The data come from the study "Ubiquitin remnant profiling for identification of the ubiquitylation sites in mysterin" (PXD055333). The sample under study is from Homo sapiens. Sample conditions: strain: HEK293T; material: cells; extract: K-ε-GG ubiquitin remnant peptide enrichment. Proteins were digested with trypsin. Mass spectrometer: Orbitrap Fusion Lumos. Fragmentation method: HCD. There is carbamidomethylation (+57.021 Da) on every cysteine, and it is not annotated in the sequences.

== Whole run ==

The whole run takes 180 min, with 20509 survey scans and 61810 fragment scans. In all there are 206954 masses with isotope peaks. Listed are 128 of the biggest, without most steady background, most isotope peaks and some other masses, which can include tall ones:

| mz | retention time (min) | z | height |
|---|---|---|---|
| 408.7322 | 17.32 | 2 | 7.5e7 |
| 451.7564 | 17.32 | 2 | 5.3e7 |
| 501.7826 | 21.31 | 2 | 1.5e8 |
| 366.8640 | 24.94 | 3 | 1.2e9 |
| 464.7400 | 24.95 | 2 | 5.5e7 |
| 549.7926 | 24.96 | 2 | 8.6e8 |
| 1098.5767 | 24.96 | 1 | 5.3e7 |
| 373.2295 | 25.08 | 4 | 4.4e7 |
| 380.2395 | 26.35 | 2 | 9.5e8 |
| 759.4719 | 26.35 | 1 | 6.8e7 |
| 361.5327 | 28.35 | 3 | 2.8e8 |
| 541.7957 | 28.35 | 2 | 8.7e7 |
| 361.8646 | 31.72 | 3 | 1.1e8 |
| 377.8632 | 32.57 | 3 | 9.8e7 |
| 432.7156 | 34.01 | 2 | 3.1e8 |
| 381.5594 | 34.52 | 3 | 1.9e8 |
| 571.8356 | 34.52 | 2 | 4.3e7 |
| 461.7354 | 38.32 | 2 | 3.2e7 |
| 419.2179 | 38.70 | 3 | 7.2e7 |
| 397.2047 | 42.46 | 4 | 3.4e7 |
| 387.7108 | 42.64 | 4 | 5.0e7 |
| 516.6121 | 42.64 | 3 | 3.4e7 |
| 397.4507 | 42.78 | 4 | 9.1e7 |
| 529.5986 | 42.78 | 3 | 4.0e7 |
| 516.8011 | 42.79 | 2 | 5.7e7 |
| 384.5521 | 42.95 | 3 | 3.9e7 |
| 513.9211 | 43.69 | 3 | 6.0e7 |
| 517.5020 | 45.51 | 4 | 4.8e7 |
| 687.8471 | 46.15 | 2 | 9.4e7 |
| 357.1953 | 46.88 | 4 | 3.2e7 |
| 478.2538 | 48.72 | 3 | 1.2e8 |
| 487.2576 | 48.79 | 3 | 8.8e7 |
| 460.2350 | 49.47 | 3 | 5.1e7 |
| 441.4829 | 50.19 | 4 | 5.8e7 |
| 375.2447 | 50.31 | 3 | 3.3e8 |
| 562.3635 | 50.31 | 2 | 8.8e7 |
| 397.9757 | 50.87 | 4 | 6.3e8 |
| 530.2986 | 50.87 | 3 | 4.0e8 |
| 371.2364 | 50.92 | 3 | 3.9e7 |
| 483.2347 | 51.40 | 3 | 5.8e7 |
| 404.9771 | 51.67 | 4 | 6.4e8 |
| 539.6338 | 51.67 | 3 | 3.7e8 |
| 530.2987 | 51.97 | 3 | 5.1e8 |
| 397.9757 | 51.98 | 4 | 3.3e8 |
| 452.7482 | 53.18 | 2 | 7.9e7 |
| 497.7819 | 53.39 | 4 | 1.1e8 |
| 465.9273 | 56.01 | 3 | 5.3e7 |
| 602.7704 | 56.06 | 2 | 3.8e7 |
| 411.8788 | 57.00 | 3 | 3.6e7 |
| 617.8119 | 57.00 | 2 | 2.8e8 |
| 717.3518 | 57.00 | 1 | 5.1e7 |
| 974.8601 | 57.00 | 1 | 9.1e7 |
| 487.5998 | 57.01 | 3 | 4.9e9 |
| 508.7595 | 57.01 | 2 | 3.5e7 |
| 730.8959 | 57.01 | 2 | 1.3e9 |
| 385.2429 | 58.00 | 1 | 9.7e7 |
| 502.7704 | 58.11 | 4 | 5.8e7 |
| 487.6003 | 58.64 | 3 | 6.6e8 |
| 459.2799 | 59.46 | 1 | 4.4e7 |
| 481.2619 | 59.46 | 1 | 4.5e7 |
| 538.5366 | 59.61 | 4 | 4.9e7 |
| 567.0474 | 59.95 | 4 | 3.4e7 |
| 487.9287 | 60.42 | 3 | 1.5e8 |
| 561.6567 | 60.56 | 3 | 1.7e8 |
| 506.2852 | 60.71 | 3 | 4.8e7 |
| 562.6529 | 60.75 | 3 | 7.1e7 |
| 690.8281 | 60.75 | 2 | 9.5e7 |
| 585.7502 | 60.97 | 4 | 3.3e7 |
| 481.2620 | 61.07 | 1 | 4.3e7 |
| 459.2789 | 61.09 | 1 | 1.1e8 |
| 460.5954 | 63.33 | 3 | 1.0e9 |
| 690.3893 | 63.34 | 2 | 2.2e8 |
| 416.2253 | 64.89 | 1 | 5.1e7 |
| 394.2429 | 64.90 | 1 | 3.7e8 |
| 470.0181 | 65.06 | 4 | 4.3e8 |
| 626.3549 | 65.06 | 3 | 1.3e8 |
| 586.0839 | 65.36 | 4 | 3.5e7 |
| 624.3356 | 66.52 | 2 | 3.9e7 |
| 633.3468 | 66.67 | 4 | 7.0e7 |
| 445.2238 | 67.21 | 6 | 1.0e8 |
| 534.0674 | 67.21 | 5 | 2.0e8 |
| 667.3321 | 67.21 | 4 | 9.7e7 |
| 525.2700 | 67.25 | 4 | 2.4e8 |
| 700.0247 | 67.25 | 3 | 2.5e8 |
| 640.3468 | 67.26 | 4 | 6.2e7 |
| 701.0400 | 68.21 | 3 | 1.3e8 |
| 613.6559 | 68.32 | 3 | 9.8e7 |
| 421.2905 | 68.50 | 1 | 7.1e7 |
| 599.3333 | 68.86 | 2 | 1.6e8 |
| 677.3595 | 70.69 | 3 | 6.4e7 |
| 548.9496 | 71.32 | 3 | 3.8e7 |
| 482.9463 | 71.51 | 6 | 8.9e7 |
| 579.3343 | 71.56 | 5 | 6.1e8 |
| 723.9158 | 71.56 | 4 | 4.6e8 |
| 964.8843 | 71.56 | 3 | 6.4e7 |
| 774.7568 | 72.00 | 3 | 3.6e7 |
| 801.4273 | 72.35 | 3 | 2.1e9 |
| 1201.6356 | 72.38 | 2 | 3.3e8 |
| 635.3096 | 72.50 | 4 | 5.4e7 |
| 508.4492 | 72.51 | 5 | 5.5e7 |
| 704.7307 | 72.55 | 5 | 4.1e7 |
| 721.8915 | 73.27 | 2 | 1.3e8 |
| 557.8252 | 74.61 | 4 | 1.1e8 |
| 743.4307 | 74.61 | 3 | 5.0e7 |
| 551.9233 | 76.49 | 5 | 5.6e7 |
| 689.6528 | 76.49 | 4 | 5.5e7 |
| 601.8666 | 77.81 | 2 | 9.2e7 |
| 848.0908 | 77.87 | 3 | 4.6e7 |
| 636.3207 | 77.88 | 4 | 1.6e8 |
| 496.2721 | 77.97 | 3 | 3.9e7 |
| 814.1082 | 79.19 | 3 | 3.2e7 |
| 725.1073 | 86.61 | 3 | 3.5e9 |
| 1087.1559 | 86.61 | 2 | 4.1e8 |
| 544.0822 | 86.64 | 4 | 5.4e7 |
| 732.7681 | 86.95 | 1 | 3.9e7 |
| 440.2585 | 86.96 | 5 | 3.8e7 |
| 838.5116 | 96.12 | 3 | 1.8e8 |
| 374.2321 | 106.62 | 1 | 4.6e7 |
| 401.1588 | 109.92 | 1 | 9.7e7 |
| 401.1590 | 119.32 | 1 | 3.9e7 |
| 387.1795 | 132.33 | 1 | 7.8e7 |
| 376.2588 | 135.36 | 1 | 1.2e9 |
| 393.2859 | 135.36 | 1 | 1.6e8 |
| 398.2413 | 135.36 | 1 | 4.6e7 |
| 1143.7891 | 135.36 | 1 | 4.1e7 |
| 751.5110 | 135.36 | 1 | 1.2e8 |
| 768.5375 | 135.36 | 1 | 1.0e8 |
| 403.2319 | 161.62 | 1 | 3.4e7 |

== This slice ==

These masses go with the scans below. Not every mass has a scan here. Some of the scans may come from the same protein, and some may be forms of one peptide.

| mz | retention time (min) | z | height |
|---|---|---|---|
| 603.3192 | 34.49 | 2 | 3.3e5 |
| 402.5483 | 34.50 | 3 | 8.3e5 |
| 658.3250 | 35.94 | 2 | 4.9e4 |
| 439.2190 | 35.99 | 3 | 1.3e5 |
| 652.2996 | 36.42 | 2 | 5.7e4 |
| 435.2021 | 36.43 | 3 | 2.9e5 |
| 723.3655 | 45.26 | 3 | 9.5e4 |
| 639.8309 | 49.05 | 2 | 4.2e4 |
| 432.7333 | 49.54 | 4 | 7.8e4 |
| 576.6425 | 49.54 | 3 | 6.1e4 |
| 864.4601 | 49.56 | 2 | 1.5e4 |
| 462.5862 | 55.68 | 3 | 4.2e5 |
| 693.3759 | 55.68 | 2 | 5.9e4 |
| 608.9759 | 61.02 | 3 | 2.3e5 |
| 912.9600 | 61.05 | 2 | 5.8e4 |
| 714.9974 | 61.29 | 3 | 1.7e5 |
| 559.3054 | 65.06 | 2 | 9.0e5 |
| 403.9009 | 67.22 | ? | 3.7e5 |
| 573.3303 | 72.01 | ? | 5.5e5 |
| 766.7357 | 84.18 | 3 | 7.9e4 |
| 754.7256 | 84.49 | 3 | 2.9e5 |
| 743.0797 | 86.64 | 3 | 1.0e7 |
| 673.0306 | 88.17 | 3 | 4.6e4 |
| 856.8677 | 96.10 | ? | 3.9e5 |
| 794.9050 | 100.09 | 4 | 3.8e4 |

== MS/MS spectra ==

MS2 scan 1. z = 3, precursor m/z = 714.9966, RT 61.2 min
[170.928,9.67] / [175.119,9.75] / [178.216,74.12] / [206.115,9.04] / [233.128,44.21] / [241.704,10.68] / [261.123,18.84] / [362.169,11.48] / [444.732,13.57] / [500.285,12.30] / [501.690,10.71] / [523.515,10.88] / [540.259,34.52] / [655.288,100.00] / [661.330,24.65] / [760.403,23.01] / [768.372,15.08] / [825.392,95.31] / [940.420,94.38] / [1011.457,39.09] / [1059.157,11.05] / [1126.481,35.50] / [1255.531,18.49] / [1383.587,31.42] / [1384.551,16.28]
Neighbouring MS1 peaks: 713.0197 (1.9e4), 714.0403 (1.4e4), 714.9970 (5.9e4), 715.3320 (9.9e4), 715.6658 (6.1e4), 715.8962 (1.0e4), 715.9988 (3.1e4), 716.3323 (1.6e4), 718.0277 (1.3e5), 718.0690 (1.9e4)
Explained peaks: y1 (175.119); a2 (233.128); b2 (261.123); b3 (362.169); b8++ (444.732); int. TGK[+114.0429]V (500.285); y4 (540.259); y5 (655.288); b5 (661.330); b6 (760.403); y6 (768.372); y7 (825.392); y8 (940.420); y9 (1011.457); y10 (1126.481); y11 (1255.531); y13 (1383.587)
Match: PYTGK[+114.0429]VGAEDADGIDMAYR, probability 99%

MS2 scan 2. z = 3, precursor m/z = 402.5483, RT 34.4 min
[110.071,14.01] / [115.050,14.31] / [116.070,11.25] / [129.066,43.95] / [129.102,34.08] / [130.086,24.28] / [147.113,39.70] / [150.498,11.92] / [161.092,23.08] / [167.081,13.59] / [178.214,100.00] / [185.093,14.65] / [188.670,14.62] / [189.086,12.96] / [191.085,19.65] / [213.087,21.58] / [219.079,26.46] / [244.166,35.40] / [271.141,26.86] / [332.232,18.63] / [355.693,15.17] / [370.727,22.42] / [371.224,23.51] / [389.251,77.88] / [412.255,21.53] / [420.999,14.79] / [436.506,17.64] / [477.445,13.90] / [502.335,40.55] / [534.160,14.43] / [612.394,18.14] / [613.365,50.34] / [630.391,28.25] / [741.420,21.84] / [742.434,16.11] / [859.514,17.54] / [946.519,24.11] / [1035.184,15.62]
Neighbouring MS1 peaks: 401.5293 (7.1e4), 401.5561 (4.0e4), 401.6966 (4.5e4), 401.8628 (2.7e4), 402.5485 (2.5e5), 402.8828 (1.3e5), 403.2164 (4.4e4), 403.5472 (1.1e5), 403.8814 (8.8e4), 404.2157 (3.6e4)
Explained peaks: b2 (129.066); y1-H2O (129.102); y1-NH3 (130.086); y1 (147.113); y2 (389.251); y3 (502.335); y4-NH3 (613.365); y4 (630.391); y5-NH3 (741.420); y7 (946.519)
Match: GAMSTQQIK[+114.0429]K, probability 99%

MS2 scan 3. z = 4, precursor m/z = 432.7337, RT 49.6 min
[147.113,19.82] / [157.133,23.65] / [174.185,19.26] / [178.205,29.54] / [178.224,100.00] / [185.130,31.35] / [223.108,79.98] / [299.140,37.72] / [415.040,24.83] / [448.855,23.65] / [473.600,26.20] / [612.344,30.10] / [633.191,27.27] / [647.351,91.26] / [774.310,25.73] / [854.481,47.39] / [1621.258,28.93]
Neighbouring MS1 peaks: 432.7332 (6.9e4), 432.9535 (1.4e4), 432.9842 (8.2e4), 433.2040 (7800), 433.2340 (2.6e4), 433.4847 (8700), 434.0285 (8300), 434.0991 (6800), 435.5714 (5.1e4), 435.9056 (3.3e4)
Explained peaks: y1 (147.113); a2 (157.133); b2 (185.130); y5 (612.344); y9++ (647.351); y6 (854.481)
Match: IASYYYLK[+114.0429]HQTVK, probability 90%

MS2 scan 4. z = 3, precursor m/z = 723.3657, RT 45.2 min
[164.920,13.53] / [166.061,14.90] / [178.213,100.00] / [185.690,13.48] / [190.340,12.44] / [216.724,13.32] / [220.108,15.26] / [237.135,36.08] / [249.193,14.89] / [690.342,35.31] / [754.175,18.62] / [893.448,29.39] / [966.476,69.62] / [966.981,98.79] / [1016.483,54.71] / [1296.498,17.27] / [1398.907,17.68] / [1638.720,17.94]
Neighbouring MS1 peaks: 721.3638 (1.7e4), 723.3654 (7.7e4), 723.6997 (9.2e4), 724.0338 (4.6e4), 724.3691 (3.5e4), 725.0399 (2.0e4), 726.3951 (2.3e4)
Explained peaks: b2 (237.135); y17+++ (690.342); b8-NH3 (893.448); y16++ (966.476); y16++ M+1 (966.981); y9 (1016.483)
Match: VHFGFHKGK[+114.0429]PESCAVTPR, probability 35%; else VHFGFHK[+114.0429]GKPESCAVTPR, probability 25%

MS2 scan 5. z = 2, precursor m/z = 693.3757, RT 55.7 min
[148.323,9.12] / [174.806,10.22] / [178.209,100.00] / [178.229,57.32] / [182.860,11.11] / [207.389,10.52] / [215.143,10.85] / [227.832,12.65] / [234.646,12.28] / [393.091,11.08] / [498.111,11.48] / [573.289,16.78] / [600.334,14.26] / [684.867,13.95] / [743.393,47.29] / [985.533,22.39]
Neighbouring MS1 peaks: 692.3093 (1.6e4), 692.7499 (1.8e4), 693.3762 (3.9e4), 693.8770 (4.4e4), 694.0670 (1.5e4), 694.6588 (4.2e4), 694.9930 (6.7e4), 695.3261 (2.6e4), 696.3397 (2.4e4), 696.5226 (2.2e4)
Explained peaks: y4 (573.289); y9++ (600.334); precursor-NH3++ (684.867); y6 (743.393); y7 (985.533)
Match: WTLK[+114.0429]GIHNFR, probability 90%

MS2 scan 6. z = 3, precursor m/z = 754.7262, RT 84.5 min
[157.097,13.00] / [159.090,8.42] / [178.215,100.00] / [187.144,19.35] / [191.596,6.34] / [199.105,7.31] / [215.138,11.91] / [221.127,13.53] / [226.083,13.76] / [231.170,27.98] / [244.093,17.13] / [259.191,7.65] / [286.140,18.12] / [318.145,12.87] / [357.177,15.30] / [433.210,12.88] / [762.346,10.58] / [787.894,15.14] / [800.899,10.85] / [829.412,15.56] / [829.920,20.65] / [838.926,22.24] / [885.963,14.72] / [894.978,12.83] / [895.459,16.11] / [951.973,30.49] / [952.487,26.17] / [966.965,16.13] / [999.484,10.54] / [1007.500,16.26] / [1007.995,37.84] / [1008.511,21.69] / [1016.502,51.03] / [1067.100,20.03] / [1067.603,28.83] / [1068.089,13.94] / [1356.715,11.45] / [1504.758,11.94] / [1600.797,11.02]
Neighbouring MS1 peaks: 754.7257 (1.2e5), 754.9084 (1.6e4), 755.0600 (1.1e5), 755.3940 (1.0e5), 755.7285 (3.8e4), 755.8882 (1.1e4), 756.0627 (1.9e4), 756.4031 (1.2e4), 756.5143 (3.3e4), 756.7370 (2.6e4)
Explained peaks: b2 (157.097); y2 (231.170); b3 (286.140); int. INE (357.177); b4 (433.210); b8 (762.346); b14++ (787.894); b15-H2O++ (829.412); b15-H2O++ M+1 (829.920); b16-H2O++ (885.963); b17++ (951.973); b18-H2O++ (1007.500); b18-NH3++ (1007.995); b18++ (1016.502)
Match: VGEFSGANK[+114.0429]EKLEATINELV, probability 50%; else VGEFSGANKEK[+114.0429]LEATINELV, probability 40%

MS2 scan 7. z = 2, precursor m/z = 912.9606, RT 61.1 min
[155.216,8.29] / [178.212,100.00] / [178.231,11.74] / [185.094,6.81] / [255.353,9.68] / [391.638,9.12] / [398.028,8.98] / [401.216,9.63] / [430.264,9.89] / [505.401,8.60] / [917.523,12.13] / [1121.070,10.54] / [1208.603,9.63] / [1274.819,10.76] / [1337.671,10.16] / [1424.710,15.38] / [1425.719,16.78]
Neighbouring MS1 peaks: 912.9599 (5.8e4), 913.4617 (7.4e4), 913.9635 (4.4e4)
Explained peaks: b3 (401.216); y4 (430.264); y8 (917.523); y11 (1337.671); y12 (1424.710); y12 M+1 (1425.719)
Match: SAK[+114.0429]SEYQWITSPSVK, probability 90%

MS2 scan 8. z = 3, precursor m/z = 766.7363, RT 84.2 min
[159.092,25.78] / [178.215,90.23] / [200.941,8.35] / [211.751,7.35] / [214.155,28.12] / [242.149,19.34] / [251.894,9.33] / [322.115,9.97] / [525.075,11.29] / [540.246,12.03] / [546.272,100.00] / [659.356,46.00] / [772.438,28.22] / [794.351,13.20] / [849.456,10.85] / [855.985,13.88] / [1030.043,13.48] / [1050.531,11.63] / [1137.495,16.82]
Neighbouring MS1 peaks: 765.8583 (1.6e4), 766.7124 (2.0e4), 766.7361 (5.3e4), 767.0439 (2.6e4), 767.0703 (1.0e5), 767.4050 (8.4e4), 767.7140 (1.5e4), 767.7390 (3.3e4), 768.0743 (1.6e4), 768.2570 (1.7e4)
Explained peaks: imm. W (159.092); a2 (214.155); b2 (242.149); y5 (546.272); y6 (659.356); y7 (772.438); b9-H2O (1050.531)
Match: QIWQNLGLDDTK[+114.0429]ILPGNMK, probability 60%

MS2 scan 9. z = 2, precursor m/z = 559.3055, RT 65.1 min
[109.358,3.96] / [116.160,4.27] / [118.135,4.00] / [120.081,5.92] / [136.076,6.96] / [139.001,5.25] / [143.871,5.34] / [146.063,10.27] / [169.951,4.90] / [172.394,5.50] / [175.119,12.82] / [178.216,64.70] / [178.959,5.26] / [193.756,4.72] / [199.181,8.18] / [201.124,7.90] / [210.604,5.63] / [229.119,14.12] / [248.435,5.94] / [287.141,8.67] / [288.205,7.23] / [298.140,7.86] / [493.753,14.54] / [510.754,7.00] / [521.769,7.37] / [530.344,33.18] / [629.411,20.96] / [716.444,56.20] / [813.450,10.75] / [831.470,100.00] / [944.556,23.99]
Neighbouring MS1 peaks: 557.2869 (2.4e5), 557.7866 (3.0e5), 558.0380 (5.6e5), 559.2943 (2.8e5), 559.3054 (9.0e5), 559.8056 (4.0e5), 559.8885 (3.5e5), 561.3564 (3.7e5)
Explained peaks: a1 (146.063); y1 (175.119); int. ID-CO (201.124); int. ID (229.119); b2 (287.141); y2 (288.205); y3 (530.344); y4 (629.411); y5 (716.444); y6-H2O (813.450); y6 (831.470); y7 (944.556)
Match: [+42.0106]-MIDSVK[+114.0429]LR, probability 99%

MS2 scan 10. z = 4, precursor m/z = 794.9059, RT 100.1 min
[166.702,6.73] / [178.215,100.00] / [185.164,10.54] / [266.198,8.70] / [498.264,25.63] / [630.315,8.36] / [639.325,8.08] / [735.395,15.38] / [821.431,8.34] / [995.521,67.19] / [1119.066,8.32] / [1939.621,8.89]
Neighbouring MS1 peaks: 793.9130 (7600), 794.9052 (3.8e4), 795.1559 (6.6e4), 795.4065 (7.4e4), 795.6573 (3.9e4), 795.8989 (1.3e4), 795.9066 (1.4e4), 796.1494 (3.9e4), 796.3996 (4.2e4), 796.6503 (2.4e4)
Explained peaks: a2 (185.164); y8++ (498.264); y6 (735.395); y8 (995.521)
Match: LVSVLQNK[+114.0429]MSNYDTDLFVPYFEAIQK, probability 60%

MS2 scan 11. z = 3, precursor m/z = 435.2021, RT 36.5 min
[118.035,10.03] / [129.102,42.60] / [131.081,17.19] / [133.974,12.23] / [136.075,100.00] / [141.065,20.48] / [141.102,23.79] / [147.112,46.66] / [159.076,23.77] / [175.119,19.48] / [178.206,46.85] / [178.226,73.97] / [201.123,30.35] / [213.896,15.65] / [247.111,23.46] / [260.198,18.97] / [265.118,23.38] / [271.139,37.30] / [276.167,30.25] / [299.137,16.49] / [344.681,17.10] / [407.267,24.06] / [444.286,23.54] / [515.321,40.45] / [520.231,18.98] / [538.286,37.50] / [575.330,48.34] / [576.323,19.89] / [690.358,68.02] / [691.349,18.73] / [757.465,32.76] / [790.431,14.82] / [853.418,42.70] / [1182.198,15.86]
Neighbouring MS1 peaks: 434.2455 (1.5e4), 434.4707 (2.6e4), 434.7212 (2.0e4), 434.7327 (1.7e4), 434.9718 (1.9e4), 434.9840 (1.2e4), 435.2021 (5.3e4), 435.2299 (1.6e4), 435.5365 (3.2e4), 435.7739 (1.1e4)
Explained peaks: a2 (131.081); imm. Y (136.075); b2-H2O (141.065); b2 (159.076); y1 (175.119); y2 (276.167); y4 (575.330); y5 (690.358); y6 (853.418)
Match: GTEYYDGK[+114.0429]TR, probability 99%

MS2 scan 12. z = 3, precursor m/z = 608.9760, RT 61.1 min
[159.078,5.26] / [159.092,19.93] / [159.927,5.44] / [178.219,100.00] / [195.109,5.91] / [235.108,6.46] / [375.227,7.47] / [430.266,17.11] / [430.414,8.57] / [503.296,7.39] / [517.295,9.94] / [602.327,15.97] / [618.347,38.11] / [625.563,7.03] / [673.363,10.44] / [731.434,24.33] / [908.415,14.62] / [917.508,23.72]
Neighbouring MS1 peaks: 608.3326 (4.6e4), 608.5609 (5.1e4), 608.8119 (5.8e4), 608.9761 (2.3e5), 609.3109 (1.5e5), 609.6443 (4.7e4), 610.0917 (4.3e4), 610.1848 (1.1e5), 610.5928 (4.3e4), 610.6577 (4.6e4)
Explained peaks: b2 (159.078); imm. W (159.092); y4 (430.266); y5 (517.295); y6 (618.347); y7 (731.434); b7 (908.415); y8 (917.508)
Match: SAK[+114.0429]SEYQWITSPSVK, probability 90%

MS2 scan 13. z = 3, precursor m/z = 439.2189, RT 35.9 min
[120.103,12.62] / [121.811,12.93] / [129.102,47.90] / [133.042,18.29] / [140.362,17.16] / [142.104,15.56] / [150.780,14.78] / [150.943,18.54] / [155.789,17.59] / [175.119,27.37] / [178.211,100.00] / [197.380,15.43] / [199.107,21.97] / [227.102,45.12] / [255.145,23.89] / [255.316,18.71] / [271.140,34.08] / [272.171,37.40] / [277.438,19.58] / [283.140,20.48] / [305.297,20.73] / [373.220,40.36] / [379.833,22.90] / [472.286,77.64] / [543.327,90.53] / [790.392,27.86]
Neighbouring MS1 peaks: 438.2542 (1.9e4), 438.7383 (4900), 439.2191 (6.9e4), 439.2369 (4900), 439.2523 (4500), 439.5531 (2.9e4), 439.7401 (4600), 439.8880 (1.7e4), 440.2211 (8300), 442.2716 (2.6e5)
Explained peaks: imm. C(cam) (133.042); y1 (175.119); int. TP (199.107); int. PE (227.102); y2-NH3 (255.145); y2 (272.171); b2-NH3 (283.140); y3 (373.220); y4 (472.286); y5 (543.327); y7 (790.392)
Match: GK[+114.0429]PESCAVTPR, probability 99%

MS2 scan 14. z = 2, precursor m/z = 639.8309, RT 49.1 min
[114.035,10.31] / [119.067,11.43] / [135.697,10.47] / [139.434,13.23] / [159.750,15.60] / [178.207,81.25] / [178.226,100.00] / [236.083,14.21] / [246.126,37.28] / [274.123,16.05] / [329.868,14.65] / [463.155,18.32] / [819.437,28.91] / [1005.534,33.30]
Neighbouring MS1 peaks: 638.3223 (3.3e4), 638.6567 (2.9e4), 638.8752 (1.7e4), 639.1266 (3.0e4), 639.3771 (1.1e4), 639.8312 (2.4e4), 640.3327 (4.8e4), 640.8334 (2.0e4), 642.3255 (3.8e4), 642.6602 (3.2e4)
Explained peaks: a2 (246.126); b2 (274.123); y6 (819.437); y8 (1005.534)
Match: CLSVMEAK[+114.0429]VK, probability 55%

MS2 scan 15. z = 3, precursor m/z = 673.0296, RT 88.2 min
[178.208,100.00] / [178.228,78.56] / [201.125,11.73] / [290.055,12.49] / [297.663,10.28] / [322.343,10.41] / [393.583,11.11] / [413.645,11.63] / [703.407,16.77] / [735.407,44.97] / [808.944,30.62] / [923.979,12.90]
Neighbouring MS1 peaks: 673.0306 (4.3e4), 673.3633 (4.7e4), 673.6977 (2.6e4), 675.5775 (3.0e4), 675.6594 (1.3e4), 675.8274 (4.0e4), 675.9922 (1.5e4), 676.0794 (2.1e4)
Explained peaks: y6 (703.407); y12++ (735.407); y13++ (808.944); y15++ (923.979)
Match: GLTEFPADLQK[+114.0429]LTSNLR, probability 90%

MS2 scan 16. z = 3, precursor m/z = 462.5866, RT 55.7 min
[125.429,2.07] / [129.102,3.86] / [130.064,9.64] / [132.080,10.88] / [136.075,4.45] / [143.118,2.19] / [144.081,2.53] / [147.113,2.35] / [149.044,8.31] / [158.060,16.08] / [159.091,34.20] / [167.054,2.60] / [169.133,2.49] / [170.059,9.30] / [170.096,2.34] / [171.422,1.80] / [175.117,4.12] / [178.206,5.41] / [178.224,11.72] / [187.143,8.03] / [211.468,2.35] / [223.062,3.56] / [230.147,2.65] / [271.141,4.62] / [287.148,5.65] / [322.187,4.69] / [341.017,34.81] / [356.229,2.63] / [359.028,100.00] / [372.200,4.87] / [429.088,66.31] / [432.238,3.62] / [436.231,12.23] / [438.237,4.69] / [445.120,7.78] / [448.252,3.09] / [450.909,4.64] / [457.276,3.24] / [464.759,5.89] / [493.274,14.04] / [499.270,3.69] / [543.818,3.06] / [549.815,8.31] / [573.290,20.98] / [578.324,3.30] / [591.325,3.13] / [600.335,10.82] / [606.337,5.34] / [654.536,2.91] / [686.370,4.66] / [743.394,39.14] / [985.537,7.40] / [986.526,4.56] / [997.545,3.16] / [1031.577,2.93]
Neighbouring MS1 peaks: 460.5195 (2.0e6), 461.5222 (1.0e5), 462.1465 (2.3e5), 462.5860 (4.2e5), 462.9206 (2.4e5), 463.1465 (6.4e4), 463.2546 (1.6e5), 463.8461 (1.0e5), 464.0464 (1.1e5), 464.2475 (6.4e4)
The same neutral mass as scan 5, in a different charge state and at about the same time. The peaks in common include scan 5's y4, y6, y7 and y9++.
Explained peaks: imm. W (159.091); y1 (175.117); y4++ (287.148); y2 (322.187); y6++ (372.200); y3 (436.231); int. TLK[+114.0429] (457.276); y7++ (493.274); y8++ (549.815); y4 (573.290); y9-H2O++ (591.325); y9++ (600.335); y5 (686.370); y6 (743.394); y7 (985.537)
Match: WTLK[+114.0429]GIHNFR, probability 99%

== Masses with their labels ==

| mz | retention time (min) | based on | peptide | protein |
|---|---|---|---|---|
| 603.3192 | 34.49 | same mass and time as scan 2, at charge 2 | GAMSTQQIK[+114.0429]K | AARS1 |
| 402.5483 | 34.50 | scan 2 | GAMSTQQIK[+114.0429]K | AARS1 |
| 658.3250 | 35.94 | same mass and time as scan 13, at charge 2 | GK[+114.0429]PESCAVTPR | ASCC3 |
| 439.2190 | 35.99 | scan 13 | GK[+114.0429]PESCAVTPR | ASCC3 |
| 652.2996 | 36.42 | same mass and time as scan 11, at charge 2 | GTEYYDGK[+114.0429]TR | ASCC3 |
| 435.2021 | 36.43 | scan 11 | GTEYYDGK[+114.0429]TR | ASCC3 |
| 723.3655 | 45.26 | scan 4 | VHFGFHKGK[+114.0429]PESCAVTPR (only a guess) | ASCC3, if the peptide is right |
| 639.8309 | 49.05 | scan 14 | CLSVMEAK[+114.0429]VK (uncertain) | AARS1, if the peptide is right |
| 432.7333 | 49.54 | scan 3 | IASYYYLK[+114.0429]HQTVK | ASCC3 |
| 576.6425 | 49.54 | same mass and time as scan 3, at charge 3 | IASYYYLK[+114.0429]HQTVK | ASCC3 |
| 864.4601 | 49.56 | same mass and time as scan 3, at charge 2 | IASYYYLK[+114.0429]HQTVK | ASCC3 |
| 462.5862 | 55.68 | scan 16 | WTLK[+114.0429]GIHNFR | WDR48 |
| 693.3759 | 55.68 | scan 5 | WTLK[+114.0429]GIHNFR | WDR48 |
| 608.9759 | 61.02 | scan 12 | SAK[+114.0429]SEYQWITSPSVK | CEP78 |
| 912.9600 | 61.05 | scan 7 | SAK[+114.0429]SEYQWITSPSVK | CEP78 |
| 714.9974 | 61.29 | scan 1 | PYTGK[+114.0429]VGAEDADGIDMAYR | AARS1 |
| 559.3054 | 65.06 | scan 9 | [+42.0106]-MIDSVK[+114.0429]LR | CEP78 |
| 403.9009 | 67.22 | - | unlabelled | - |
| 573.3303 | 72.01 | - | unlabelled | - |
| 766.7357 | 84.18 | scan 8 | QIWQNLGLDDTK[+114.0429]ILPGNMK (uncertain) | AARS1, if the peptide is right |
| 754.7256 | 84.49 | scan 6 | VGEFSGANK[+114.0429]EKLEATINELV (site uncertain) | TXN |
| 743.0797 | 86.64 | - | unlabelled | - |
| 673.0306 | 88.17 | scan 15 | GLTEFPADLQK[+114.0429]LTSNLR | LRRC57 |
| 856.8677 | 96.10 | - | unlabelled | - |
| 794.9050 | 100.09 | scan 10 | LVSVLQNK[+114.0429]MSNYDTDLFVPYFEAIQK (uncertain) | AARS1, if the peptide is right |

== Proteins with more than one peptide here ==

- Scans 1 and 2: 2 peptides of Alanine--tRNA ligase, cytoplasmic (AARS1, P49588). These scans cover residues 278-296 and 642-651 of its 968 residues. Scans 8, 10 and 14 may belong here too.
- Scans 3, 11 and 13: 3 peptides of Activating signal cointegrator 1 complex subunit 3 (ASCC3, Q8N3C0). These scans cover residues 1664-1673, 1818-1830 and 2096-2106 of its 2202 residues. Scan 4 may belong here too.
- Scans 7, 9 and 12: 2 peptides of Centrosomal protein of 78 kDa (CEP78, Q5JTW2). These scans cover residues 1-8 and 315-329 of its 689 residues.